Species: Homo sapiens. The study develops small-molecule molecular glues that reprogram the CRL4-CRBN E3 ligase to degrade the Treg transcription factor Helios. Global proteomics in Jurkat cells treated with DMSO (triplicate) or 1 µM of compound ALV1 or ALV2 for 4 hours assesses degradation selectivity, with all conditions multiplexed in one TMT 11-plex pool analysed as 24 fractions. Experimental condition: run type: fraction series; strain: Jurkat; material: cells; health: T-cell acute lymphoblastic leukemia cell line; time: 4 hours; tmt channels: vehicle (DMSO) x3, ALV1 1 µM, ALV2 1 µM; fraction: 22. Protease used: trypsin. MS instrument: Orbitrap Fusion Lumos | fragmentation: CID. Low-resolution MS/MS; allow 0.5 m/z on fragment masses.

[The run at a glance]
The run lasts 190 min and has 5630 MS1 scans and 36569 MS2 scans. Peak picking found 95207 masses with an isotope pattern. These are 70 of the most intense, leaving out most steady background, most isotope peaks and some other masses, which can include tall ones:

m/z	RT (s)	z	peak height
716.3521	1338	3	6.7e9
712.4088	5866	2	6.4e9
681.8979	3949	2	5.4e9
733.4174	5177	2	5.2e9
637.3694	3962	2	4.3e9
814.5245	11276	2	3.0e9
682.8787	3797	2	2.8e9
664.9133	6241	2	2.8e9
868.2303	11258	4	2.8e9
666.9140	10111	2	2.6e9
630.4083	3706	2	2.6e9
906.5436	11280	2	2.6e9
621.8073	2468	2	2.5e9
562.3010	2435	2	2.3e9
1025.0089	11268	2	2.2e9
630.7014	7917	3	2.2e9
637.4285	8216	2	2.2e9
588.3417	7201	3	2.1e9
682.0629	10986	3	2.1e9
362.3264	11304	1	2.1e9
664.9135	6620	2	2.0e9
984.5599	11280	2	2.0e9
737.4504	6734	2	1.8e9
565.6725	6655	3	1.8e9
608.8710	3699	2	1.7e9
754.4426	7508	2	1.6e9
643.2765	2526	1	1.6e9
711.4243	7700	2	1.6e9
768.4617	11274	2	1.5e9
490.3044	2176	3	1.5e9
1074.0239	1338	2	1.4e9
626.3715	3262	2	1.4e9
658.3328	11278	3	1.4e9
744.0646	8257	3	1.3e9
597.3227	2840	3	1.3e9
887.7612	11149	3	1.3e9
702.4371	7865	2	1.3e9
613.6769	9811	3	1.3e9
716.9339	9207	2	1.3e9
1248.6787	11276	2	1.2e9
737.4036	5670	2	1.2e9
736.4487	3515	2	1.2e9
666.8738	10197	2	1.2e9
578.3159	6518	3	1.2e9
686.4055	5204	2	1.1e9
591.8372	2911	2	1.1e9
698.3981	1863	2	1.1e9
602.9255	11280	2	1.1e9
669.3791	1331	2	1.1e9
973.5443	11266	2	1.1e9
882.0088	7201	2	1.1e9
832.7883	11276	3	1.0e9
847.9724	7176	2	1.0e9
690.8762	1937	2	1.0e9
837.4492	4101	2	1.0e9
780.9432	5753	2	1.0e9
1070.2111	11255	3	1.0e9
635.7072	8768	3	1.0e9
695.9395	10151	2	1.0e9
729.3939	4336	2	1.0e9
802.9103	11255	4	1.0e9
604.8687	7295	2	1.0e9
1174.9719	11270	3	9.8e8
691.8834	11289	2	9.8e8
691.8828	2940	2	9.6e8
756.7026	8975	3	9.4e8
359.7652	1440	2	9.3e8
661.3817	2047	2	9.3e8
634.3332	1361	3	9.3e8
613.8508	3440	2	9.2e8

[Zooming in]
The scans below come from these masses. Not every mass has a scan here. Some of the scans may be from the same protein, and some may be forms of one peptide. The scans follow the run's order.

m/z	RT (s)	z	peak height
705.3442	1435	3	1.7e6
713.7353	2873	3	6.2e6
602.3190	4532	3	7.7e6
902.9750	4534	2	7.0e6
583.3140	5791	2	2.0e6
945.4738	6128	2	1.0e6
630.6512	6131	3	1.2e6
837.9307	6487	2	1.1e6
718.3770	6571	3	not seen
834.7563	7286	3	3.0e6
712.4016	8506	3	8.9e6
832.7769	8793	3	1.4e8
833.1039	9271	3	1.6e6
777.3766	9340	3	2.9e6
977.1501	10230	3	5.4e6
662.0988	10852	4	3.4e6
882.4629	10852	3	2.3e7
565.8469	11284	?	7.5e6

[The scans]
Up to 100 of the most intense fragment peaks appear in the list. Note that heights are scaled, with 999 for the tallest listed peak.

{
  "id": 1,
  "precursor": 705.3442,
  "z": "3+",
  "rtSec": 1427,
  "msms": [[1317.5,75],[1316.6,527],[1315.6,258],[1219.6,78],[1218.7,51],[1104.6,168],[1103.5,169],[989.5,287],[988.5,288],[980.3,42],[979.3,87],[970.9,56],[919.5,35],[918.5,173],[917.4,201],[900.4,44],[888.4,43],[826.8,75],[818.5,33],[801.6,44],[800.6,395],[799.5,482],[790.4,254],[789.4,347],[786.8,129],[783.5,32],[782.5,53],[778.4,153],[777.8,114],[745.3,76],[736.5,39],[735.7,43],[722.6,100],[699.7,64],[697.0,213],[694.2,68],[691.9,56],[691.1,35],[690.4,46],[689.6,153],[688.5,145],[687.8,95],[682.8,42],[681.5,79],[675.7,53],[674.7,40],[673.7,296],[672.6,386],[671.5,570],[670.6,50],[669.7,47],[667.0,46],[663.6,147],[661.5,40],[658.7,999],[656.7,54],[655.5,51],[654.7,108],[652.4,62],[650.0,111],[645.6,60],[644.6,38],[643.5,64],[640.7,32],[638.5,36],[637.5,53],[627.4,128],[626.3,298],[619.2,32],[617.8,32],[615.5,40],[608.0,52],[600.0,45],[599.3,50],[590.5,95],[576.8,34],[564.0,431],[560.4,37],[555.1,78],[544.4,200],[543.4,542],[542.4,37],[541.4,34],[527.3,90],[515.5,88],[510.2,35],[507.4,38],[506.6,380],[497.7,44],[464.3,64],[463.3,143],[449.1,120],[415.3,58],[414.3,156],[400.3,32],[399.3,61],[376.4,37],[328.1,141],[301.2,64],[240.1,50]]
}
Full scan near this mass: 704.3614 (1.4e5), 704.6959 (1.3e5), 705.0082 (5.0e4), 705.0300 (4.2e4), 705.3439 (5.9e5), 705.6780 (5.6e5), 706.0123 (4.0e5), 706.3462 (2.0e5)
Candidate: ALEQK(+229.16)PDDAQYYC(+57.02)QR
P(correct): 0.98
Fragment assignments:
mz,ion
414.3,a(4)
449.1,b(6)++
463.3,y(3)
506.6,b(7)++
543.4,y(8)-H2O++
564.0,b(8)++
590.5,b(9)-H2O++
626.3,y(4)
627.4,y(4) 13C
658.7,y(10)++
663.6,b(10)++
789.4,y(5)
799.5,b(5)
900.4,y(6)-NH3
917.4,y(6)
988.5,y(7)
1103.5,y(8)
1218.7,y(9)
1315.6,y(10)

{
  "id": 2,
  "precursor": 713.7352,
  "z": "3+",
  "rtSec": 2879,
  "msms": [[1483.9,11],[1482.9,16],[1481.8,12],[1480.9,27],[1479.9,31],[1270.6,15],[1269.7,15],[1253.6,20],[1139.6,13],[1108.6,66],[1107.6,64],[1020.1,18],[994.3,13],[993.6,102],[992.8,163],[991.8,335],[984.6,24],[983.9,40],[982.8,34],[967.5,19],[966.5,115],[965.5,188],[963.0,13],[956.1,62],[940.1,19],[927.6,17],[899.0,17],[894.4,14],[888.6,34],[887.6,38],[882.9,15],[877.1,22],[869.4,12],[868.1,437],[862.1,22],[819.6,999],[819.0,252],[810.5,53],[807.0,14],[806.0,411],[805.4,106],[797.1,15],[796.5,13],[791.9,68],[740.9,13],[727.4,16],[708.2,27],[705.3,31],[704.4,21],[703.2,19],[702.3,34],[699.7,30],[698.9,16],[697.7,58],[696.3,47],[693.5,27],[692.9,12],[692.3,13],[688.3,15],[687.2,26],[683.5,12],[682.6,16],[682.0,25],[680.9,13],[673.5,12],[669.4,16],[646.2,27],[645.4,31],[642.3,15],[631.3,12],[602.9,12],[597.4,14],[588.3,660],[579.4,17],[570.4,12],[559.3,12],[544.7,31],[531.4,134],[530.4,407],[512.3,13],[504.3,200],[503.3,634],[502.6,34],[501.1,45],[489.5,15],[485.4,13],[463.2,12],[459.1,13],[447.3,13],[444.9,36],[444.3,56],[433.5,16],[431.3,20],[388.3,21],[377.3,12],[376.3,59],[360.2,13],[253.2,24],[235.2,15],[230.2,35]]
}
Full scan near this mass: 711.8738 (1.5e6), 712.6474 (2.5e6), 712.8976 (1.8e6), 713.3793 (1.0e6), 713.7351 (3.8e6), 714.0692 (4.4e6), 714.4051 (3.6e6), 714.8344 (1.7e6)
Candidate: (+229.16)-GTDPSYDSSLK(+229.16)PGK(+229.16)
P(correct): 0.99
Fragment assignments:
mz,ion
376.3,y(1)
377.3,y(1) 13C
388.3,b(2)
501.1,y(5)++
503.3,b(3)
504.3,b(3) 13C
530.4,y(3)
531.4,y(3) 13C
588.3,y(7)++
645.4,y(8)++
687.2,b(5)
688.3,b(5) 13C
805.4,b(11)++
819.0,y(11)++
887.6,y(4)
965.5,b(7)
966.5,b(7) 13C

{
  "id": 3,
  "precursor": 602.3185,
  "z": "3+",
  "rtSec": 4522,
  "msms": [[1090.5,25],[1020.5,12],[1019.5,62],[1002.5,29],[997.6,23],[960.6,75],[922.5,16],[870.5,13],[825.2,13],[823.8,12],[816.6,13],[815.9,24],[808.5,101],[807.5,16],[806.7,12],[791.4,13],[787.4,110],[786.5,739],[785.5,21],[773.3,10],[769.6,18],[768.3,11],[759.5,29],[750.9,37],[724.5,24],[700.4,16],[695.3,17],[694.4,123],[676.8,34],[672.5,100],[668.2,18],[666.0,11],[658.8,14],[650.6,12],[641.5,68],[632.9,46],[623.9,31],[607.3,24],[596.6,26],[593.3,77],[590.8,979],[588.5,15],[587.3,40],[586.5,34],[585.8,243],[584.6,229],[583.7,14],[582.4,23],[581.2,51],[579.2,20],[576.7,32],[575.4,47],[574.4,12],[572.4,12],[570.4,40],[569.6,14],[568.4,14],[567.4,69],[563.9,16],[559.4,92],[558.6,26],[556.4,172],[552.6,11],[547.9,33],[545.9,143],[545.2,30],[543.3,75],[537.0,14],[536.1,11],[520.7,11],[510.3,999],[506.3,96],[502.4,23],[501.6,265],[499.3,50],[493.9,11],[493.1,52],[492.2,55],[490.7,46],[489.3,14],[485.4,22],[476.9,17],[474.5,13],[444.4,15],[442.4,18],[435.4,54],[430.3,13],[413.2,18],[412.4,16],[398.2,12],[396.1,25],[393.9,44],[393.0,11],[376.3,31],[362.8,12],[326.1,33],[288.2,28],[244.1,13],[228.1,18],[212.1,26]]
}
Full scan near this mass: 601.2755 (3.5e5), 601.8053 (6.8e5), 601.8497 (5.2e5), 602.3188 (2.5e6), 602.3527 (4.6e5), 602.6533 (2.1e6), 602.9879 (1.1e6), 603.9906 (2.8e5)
Candidate: (+229.16)-SLELNPNNSTAM(+15.99)LR
P(correct): 0.99
Fragment assignments:
mz,ion
288.2,y(2)
435.4,y(3)
501.6,y(9)-H2O++ or y(9)-NH3++
506.3,y(4)
510.3,y(9)++
556.4,b(8)++
559.4,b(3)
567.4,y(10)++
590.8,b(9)-H2O++
607.3,y(5)
623.9,y(11)++
672.5,b(4)
694.4,y(6)
695.3,y(6) 13C
759.5,b(12)++
786.5,b(5)
787.4,b(5) 13C
808.5,y(7)
815.9,b(13)++
997.6,b(7)
1002.5,y(9)-NH3
1019.5,y(9)
1020.5,y(9) 13C

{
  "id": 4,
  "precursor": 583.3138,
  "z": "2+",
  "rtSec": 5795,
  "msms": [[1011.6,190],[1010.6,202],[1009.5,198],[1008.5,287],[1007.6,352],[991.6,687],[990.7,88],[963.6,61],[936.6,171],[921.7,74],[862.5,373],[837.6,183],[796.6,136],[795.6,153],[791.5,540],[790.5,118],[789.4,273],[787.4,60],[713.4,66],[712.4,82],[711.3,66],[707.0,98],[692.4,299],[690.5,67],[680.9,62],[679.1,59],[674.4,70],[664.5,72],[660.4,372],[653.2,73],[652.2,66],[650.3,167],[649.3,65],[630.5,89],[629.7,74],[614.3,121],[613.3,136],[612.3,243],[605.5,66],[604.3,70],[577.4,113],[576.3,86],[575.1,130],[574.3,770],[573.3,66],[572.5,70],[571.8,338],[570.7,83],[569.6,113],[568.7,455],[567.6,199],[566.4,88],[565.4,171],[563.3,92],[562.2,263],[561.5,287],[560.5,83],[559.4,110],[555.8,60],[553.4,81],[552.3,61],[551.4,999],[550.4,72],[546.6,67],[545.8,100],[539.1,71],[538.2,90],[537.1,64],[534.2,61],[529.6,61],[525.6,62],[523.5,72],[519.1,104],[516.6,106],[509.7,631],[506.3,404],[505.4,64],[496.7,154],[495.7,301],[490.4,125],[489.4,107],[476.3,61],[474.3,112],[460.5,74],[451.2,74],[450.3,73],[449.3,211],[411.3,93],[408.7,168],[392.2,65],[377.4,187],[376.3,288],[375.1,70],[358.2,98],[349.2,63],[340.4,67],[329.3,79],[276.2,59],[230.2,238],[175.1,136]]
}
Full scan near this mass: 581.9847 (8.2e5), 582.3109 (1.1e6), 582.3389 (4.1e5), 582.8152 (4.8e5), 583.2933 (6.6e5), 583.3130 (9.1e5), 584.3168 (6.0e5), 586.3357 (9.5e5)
Candidate: (+229.16)-FEWVAER
P(correct): 0.99
Fragment assignments:
mz,ion
175.1,y(1)
349.2,a(1)
358.2,y(3)-NH3
375.1,y(3)
474.3,y(4)
506.3,b(2)
574.3,precursor-H2O++
660.4,y(5)
664.5,a(3)
674.4,b(3)-H2O
692.4,b(3)
789.4,y(6)
790.5,y(6) 13C
791.5,b(4)
862.5,b(5)
963.6,a(6)
991.6,b(6)

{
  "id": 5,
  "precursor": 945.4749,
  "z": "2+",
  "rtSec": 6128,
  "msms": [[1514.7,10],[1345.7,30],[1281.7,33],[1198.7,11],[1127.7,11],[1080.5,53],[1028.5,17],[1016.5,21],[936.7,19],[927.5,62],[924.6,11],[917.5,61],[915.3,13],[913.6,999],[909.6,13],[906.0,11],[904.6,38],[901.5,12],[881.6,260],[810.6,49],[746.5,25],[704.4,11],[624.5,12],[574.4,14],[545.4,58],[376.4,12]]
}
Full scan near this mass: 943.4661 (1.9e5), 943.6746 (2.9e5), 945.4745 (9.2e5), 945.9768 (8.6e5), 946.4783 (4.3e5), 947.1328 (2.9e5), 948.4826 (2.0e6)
Candidate: (+229.16)-SIDM(+15.99)SWDSVTM(+15.99)K(+229.16)
P(correct): 0.90
Fragment assignments:
mz,ion
376.4,y(1)
545.4,b(3)
624.5,y(3)
810.6,y(5)
1080.5,b(7)
1345.7,y(9)
1514.7,b(11)

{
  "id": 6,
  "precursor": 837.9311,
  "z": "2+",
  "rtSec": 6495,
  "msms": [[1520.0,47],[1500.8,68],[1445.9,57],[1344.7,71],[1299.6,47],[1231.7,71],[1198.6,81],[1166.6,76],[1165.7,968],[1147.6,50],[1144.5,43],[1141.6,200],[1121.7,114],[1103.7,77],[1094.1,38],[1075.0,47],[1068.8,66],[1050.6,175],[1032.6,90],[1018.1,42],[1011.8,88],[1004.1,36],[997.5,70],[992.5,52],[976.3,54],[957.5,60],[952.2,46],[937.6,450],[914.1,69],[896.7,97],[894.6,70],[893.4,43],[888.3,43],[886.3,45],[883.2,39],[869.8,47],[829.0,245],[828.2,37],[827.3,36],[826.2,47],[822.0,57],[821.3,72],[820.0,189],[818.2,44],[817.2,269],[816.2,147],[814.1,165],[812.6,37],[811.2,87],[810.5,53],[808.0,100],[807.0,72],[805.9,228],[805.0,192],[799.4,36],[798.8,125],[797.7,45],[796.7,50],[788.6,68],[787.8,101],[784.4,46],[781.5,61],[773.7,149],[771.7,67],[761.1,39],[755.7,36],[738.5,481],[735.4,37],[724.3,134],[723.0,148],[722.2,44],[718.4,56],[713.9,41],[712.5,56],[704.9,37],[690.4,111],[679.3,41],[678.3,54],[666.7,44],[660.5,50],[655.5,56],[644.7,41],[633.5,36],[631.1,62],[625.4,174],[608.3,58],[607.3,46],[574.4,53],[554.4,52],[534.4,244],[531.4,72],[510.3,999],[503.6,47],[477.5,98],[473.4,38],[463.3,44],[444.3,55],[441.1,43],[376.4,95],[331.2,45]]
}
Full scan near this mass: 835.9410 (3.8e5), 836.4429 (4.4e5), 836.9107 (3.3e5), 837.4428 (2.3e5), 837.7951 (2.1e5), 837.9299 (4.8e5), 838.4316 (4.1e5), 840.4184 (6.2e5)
Candidate: (+229.16)-TLSFGSDLN(+0.98)YATR
P(correct): 0.99
Fragment assignments:
mz,ion
331.2,b(1)
444.3,b(2)
510.3,y(4)
531.4,b(3)
608.3,y(5)-NH3
625.4,y(5)
660.5,b(4)-H2O
738.5,y(6)
829.0,precursor-H2O++
937.6,b(7)
997.5,y(9)
1032.6,b(8)-H2O
1050.6,b(8)
1144.5,y(10)
1147.6,b(9)-H2O
1165.7,b(9)
1166.6,b(9) 13C
1344.7,y(12)
1500.8,b(12)

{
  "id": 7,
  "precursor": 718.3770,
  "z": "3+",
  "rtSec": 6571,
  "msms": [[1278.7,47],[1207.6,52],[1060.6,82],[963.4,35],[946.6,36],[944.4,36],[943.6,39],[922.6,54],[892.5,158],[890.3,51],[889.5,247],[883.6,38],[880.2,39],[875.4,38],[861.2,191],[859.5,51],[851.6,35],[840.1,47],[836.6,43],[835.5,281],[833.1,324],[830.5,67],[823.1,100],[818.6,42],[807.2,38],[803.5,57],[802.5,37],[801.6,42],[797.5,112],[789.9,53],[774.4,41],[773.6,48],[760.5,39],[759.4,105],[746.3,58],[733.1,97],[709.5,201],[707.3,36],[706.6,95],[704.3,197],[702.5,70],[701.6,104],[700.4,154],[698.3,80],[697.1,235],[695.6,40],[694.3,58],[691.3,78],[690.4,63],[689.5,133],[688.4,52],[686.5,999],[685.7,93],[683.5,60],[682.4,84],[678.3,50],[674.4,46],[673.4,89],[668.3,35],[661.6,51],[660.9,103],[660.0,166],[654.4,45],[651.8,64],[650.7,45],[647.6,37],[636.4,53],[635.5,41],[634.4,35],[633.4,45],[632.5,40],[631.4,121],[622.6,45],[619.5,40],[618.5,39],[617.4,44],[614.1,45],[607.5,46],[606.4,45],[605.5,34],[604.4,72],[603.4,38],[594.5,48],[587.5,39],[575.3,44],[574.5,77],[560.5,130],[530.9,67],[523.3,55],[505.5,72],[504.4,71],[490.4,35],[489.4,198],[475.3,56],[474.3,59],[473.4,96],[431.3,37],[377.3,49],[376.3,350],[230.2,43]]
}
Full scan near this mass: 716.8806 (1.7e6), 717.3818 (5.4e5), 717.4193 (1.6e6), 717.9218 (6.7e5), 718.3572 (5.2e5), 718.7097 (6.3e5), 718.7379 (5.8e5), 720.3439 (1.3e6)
Candidate: (+229.16)-GC(+57.02)QFLGPAM(+15.99)QEEALK(+229.16)
P(correct): 0.99
Fragment assignments:
mz,ion
376.3,y(1)
377.3,y(1) 13C
489.4,y(2)
490.4,y(2) 13C
560.5,y(3)
604.4,b(9)++
631.4,y(9)++
660.0,y(10)++
668.3,b(10)++
689.5,y(4)
690.4,y(4) 13C
704.3,b(4)-H2O
733.1,b(11)++
797.5,b(12)++
818.6,y(5)
833.1,b(13)++
835.5,b(5)
836.6,b(5) 13C
889.5,b(14)++
892.5,b(6)
946.6,y(6)
1060.6,b(8)
1207.6,b(9)

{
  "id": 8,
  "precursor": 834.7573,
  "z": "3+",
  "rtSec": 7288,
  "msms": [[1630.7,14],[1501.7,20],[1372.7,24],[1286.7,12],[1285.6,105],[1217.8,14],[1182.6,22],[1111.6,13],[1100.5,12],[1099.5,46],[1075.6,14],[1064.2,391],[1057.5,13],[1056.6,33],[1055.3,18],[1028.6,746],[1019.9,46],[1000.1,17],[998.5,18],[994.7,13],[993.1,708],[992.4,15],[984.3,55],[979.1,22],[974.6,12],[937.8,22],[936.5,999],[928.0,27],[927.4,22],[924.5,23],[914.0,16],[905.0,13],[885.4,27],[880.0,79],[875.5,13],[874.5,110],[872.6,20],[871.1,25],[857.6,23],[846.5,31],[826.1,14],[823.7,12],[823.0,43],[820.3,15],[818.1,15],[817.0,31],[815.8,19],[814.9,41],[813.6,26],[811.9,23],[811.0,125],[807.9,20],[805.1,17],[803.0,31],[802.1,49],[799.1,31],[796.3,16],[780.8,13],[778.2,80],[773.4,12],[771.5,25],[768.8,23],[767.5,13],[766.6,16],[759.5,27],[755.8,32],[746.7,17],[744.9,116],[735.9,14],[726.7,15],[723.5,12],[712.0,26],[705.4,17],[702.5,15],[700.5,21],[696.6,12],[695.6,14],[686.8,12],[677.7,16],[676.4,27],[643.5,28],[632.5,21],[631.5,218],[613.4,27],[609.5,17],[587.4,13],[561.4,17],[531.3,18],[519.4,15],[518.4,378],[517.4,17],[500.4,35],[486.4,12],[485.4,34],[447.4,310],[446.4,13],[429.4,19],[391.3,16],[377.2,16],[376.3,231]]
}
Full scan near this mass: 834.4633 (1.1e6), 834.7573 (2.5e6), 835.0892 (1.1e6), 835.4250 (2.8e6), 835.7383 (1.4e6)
Candidate: (+229.16)-DDANNDPQWSEEQLIAAK(+229.16)
P(correct): 0.99
Fragment assignments:
mz,ion
376.3,y(1)
377.2,y(1) 13C
447.4,y(2)
500.4,y(3)-H2O
518.4,y(3)
519.4,y(3) 13C
613.4,y(4)-H2O
631.5,y(4)
632.5,y(4) 13C
643.5,b(9)++
759.5,b(5)
871.1,b(13)-H2O++
874.5,b(6)
875.5,b(6) 13C
880.0,b(13)++
936.5,b(14)++
993.1,b(15)++
1028.6,b(16)++
1064.2,b(17)++
1099.5,b(8)
1100.5,b(8) 13C
1285.6,b(9)
1286.7,b(9) 13C
1372.7,b(10)
1501.7,b(11)

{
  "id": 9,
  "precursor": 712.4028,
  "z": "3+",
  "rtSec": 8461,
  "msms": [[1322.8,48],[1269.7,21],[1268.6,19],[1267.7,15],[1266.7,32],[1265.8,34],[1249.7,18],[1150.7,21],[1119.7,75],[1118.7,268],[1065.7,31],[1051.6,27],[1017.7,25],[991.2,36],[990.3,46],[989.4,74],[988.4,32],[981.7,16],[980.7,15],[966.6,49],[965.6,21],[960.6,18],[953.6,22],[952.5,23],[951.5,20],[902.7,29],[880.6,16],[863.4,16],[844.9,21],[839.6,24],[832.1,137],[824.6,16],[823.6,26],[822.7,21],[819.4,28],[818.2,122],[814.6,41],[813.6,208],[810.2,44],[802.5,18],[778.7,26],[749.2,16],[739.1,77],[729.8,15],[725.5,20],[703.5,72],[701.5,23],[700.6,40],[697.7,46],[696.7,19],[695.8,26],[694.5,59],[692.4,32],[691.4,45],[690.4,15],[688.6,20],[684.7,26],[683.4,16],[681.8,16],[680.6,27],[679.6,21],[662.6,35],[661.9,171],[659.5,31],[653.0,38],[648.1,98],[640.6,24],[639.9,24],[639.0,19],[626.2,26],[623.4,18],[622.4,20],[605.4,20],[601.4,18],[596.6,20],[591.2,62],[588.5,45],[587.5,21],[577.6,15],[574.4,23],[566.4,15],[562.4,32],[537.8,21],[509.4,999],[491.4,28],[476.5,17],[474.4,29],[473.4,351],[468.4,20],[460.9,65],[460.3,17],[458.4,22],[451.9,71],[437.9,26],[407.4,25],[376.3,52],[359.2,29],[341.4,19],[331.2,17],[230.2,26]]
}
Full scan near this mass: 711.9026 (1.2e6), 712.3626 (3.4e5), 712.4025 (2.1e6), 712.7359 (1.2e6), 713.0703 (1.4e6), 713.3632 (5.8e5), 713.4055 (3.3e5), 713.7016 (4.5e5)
Candidate: (+229.16)-K(+229.16)WEN(+0.98)GTFPGWPK(+229.16)
P(correct): 0.99
Fragment assignments:
mz,ion
376.3,y(1)
473.4,y(2)
474.4,y(2) 13C
509.4,b(4)++
587.5,b(1)
588.5,b(6)++
659.5,y(3)
661.9,b(7)++
739.1,b(9)++
813.6,y(5)
814.6,y(5) 13C
832.1,b(10)++
902.7,b(3)
960.6,y(6)
1017.7,b(4)
1118.7,y(8)
1119.7,y(8) 13C
1322.8,b(7)

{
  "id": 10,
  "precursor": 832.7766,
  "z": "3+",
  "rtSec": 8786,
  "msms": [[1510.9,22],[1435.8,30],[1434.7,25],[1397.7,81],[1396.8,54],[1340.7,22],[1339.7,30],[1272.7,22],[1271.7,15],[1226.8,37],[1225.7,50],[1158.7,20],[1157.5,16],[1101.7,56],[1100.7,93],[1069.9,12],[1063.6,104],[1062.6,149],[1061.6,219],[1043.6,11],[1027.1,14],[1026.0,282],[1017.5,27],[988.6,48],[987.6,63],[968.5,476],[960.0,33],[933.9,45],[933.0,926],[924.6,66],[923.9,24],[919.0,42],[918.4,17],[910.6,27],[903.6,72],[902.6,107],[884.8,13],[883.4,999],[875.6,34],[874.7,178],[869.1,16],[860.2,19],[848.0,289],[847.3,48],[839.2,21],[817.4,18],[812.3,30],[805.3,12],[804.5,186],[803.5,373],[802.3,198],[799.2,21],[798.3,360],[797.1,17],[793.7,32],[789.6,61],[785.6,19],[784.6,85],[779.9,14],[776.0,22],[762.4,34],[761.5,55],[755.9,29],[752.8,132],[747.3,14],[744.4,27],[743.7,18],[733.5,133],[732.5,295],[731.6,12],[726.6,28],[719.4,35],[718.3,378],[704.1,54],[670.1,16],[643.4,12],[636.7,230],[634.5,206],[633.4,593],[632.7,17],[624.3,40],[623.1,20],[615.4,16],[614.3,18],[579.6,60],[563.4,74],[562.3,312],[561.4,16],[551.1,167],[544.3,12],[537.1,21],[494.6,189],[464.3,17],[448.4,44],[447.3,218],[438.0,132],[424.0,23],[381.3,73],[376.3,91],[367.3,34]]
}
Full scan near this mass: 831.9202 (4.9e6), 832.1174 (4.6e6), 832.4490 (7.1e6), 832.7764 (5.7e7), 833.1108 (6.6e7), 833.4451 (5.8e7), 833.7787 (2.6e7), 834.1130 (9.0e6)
Candidate: (+229.16)-AYC(+57.02)HILLGNYC(+57.02)VAVADAK(+229.16)
P(correct): 0.99
Fragment assignments:
mz,ion
376.3,y(1)
381.3,b(4)++
438.0,b(5)++
447.3,y(2)
448.4,y(2) 13C
494.6,b(6)++
551.1,b(7)++
562.3,y(3)
563.4,y(3) 13C
624.3,b(3)
633.4,y(4)
634.5,y(4) 13C
636.7,b(9)++
718.3,b(10)++
732.5,y(5)
733.5,y(5) 13C
761.5,b(4)
762.4,b(4) 13C
798.3,b(11)++
803.5,y(6)
804.5,y(6) 13C
883.4,b(13)++
902.6,y(7)
903.6,y(7) 13C
987.6,b(6)
988.6,b(6) 13C
1026.0,b(16)++
1062.6,y(8)
1063.6,y(8) 13C
1100.7,b(7)
1101.7,b(7) 13C
1225.7,y(9)
1226.8,y(9) 13C
1271.7,b(9)
1339.7,y(10)
1340.7,y(10) 13C
1396.8,y(11)
1434.7,b(10)

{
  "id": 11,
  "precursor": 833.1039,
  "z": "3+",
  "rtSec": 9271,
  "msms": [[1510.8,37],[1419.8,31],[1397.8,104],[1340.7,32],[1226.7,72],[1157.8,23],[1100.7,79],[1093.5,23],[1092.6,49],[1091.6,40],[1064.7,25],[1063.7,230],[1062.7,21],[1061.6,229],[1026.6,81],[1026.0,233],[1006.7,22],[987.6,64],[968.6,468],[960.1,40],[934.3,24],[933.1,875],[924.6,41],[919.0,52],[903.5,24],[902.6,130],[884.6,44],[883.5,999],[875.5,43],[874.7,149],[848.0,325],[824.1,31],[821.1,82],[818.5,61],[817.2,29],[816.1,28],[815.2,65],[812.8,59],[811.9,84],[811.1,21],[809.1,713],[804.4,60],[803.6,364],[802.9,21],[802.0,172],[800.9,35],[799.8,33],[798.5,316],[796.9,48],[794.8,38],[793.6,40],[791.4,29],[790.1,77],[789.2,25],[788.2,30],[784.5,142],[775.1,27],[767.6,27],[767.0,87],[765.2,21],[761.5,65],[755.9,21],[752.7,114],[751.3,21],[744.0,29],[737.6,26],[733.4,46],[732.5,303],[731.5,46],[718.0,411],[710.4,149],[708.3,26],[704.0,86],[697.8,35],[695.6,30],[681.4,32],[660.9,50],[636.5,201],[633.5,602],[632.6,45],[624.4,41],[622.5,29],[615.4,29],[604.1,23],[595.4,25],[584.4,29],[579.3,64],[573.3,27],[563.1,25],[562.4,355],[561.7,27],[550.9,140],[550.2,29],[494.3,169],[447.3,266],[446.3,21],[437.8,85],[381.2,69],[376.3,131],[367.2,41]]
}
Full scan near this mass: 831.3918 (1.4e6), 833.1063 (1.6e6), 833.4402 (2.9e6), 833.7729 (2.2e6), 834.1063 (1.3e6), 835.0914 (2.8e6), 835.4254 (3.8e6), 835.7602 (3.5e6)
Relative to scan 10, the neutral mass is about 0.98 Da heavier. The peaks in common include scan 10's b(16)++, y(1), y(2), y(3), y(4), y(5), y(6) and y(7).
Candidate: (+229.16)-AYC(+57.02)HILLGN(+0.98)YC(+57.02)VAVADAK(+229.16)
P(correct): 0.75
Fragment assignments:
mz,ion
376.3,y(1)
437.8,b(5)++
447.3,y(2)
494.3,b(6)++
550.9,b(7)++
562.4,y(3)
615.4,y(4)-H2O
624.4,b(3)
633.5,y(4)
732.5,y(5)
761.5,b(4)
798.5,b(11)++
803.6,y(6)
804.4,y(6) 13C
848.0,b(12)++
874.7,b(13)-H2O++ or b(5)
883.5,b(13)++
902.6,y(7)
903.5,y(7) 13C
933.1,b(14)++
968.6,b(15)++
987.6,b(6)
1026.0,b(16)++
1061.6,b(17)++
1100.7,b(7)
1157.8,b(8)
1340.7,y(10)
1397.8,y(11)
1510.8,y(12)

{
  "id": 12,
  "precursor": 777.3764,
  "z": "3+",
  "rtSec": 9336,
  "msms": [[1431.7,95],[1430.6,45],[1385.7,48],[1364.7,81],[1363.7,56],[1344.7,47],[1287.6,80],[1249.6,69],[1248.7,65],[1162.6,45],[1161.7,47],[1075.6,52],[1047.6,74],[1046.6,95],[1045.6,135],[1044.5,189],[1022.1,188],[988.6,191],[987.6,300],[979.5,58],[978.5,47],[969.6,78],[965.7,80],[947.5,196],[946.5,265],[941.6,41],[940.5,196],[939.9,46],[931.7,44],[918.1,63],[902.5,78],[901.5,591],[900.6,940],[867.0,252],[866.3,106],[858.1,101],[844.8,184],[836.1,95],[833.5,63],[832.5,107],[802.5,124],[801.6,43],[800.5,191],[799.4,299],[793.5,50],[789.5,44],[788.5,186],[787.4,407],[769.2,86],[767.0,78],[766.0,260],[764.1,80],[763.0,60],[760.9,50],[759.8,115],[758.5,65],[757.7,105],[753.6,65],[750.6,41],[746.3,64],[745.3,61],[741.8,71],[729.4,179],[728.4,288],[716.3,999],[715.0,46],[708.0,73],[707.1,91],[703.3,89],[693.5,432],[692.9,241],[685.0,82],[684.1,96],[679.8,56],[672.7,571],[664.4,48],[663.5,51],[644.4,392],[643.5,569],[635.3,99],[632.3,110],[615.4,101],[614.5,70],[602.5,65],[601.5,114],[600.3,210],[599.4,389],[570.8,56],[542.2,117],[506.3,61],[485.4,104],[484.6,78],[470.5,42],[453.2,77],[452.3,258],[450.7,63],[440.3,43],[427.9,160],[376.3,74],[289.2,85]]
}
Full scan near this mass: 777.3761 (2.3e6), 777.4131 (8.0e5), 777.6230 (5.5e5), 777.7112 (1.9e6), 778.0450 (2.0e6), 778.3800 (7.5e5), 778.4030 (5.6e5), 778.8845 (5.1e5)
Candidate: (+229.16)-EELN(+0.98)AISGPNEFAEFYNR
P(correct): 0.95
Fragment assignments:
mz,ion
289.2,y(2)
452.3,y(3)
453.2,y(3) 13C
599.4,y(4)
643.5,y(10)++
672.7,y(11)++
684.1,b(11)-H2O++
692.9,b(11)++
716.3,y(12)++ or b(4)
728.4,y(5)
757.7,b(12)-H2O++
787.4,b(5)
788.5,b(5) 13C
799.4,y(6)
800.5,y(6) 13C
866.3,b(14)++
900.6,b(6)
901.5,b(6) 13C
946.5,y(7)
947.5,y(7) 13C
969.6,b(7)-H2O
987.6,b(7)
988.6,b(7) 13C
1044.5,b(8)
1045.6,b(8) 13C
1075.6,y(8)
1430.6,y(12)

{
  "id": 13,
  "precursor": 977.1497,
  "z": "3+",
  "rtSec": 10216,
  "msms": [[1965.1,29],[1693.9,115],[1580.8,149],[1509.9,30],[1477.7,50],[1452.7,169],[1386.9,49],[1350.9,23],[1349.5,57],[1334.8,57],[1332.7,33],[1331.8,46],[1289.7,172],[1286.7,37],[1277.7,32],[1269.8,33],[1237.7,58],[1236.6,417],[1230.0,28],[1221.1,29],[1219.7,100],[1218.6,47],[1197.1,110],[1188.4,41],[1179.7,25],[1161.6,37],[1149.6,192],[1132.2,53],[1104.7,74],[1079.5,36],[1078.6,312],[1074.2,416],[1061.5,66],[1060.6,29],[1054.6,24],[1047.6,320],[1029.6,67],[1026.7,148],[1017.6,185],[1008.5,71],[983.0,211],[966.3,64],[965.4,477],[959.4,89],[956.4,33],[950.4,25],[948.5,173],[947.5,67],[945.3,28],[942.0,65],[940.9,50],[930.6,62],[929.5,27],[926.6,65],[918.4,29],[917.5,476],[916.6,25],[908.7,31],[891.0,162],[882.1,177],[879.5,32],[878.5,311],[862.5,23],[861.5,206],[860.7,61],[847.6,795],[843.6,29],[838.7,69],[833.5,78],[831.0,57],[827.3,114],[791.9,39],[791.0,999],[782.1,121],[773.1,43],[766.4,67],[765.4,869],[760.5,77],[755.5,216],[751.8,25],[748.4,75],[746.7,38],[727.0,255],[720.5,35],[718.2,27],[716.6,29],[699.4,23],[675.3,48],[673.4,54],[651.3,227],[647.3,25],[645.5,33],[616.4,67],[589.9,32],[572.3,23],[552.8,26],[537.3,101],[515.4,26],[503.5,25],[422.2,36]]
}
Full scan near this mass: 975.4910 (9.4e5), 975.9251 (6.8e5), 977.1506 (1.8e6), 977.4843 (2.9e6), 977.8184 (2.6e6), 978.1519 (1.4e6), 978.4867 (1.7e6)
Candidate: (+229.16)-LC(+57.02)LGSTSVGGQYGAISALSINNDC(+57.02)SR
P(correct): 0.99
Fragment assignments:
mz,ion
422.2,y(3)
537.3,y(4)
616.4,b(3)
651.3,y(5)
673.4,b(4)
675.3,y(12)++
727.0,b(12)++
755.5,b(13)++
760.5,b(5)
765.4,y(6)
766.4,y(6) 13C
782.1,b(14)-H2O++
791.0,b(14)++
833.5,a(6)
847.6,b(15)++
861.5,b(6)
862.5,b(6) 13C
878.5,y(7)
879.5,y(7) 13C
882.1,b(16)-H2O++
891.0,b(16)++
917.5,b(17)-H2O++
926.6,b(17)++
930.6,b(7)-H2O
942.0,y(18)++
947.5,y(8)-H2O
948.5,b(7)
965.4,y(8)
966.3,y(8) 13C
1017.6,b(19)-H2O++
1026.7,b(19)++
1029.6,b(8)-H2O
1047.6,b(8)
1060.6,y(9)-H2O
1061.5,y(9)-NH3
1074.2,b(20)-H2O++
1078.6,y(9)
1079.5,y(9) 13C
1104.7,b(9)
1149.6,y(10)
1161.6,b(10)
1197.1,b(22)++
1218.6,y(11)-H2O
1236.6,y(11)
1237.7,y(11) 13C
1289.7,b(11)
1334.8,b(24)++
1452.7,b(12)
1477.7,y(14)
1509.9,b(13)
1580.8,b(14)
1693.9,b(15)
1965.1,b(18)

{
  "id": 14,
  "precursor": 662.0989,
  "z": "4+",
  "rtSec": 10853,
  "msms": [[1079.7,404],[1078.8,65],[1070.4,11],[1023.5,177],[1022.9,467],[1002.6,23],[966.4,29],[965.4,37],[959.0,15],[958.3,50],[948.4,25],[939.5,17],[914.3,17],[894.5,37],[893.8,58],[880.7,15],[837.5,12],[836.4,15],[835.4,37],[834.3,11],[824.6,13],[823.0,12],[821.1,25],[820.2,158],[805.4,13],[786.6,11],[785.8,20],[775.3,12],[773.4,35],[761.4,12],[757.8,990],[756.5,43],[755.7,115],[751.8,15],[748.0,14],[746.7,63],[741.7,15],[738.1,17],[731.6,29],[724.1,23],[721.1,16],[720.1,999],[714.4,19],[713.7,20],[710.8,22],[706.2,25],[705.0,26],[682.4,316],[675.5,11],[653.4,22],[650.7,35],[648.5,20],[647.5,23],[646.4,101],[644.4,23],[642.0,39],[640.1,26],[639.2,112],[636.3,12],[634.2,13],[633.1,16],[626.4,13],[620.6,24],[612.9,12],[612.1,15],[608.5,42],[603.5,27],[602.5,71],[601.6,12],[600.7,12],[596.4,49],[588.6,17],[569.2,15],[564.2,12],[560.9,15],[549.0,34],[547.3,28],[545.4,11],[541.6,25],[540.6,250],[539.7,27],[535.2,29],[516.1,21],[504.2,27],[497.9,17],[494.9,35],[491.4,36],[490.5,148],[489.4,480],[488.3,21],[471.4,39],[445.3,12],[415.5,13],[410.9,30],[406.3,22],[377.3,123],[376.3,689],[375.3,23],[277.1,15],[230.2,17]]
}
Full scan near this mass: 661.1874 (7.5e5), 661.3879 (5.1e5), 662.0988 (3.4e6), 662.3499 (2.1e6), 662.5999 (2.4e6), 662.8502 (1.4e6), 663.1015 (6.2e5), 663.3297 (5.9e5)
Candidate: (+229.16)-HPNEIC(+57.02)VPM(+15.99)SVEFEELLK(+229.16)
P(correct): 0.99
Fragment assignments:
mz,ion
376.3,y(1)
377.3,y(1) 13C
471.4,y(2)-H2O
489.4,y(2)
490.5,y(2) 13C
540.6,b(7)++
602.5,y(3)
603.5,y(3) 13C
731.6,y(4)
755.7,b(11)++
820.2,b(12)++
1022.9,b(15)++

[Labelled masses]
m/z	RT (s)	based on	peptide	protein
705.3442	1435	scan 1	ALEQK(+229.16)PDDAQYYC(+57.02)QR	SUGT1
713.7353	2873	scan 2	(+229.16)-GTDPSYDSSLK(+229.16)PGK(+229.16)	RC3H1
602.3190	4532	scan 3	(+229.16)-SLELNPNNSTAM(+15.99)LR	SUGT1
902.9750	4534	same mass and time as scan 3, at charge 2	(+229.16)-SLELNPNNSTAM(+15.99)LR	SUGT1
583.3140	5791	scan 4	(+229.16)-FEWVAER	PAICS
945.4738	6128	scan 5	(+229.16)-SIDM(+15.99)SWDSVTM(+15.99)K(+229.16)	PUF60
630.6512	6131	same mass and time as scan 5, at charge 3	(+229.16)-SIDM(+15.99)SWDSVTM(+15.99)K(+229.16)	PUF60
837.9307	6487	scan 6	(+229.16)-TLSFGSDLN(+0.98)YATR	EIF3A
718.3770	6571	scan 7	(+229.16)-GC(+57.02)QFLGPAM(+15.99)QEEALK(+229.16)	RC3H1 (or a close relative)
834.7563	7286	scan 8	(+229.16)-DDANNDPQWSEEQLIAAK(+229.16)	PAICS
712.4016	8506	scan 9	(+229.16)-K(+229.16)WEN(+0.98)GTFPGWPK(+229.16)	SF3A3
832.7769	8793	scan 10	(+229.16)-AYC(+57.02)HILLGNYC(+57.02)VAVADAK(+229.16)	SUGT1
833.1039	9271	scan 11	(+229.16)-AYC(+57.02)HILLGN(+0.98)YC(+57.02)VAVADAK(+229.16) (uncertain)	SUGT1, if the peptide is right
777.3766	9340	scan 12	(+229.16)-EELN(+0.98)AISGPNEFAEFYNR	SF3A3
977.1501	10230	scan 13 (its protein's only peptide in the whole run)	(+229.16)-LC(+57.02)LGSTSVGGQYGAISALSINNDC(+57.02)SR	VPS8 (rests on one peptide)
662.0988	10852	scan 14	(+229.16)-HPNEIC(+57.02)VPM(+15.99)SVEFEELLK(+229.16)	SF3A3
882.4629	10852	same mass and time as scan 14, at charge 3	(+229.16)-HPNEIC(+57.02)VPM(+15.99)SVEFEELLK(+229.16)	SF3A3
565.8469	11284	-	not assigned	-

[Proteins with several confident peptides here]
- Scans 1, 3 and 10: 3 peptides of Protein SGT1 homolog (SUGT1, Q9Y2Z0). These scans cover residues 37-69 and 71-84 of its 365 residues. Scan 11 may belong here too.
- Scans 2 and 7: 2 peptides of Roquin-1 (RC3H1, Q5TC82). These scans cover residues 191-205 and 511-524 of its 1133 residues. 1 of the peptides could also come from a close relative.
- Scans 4 and 8: 2 peptides of Bifunctional phosphoribosylaminoimidazole carboxylase/phosphoribosylaminoimidazole succinocarboxamide synthetase (PAICS, P22234). These scans cover residues 132-149 and 249-255 of its 425 residues.
- Scans 9, 12 and 14: 3 peptides of Splicing factor 3A subunit 3 (SF3A3, Q12874). These scans cover residues 70-87, 98-115 and 220-231 of its 501 residues.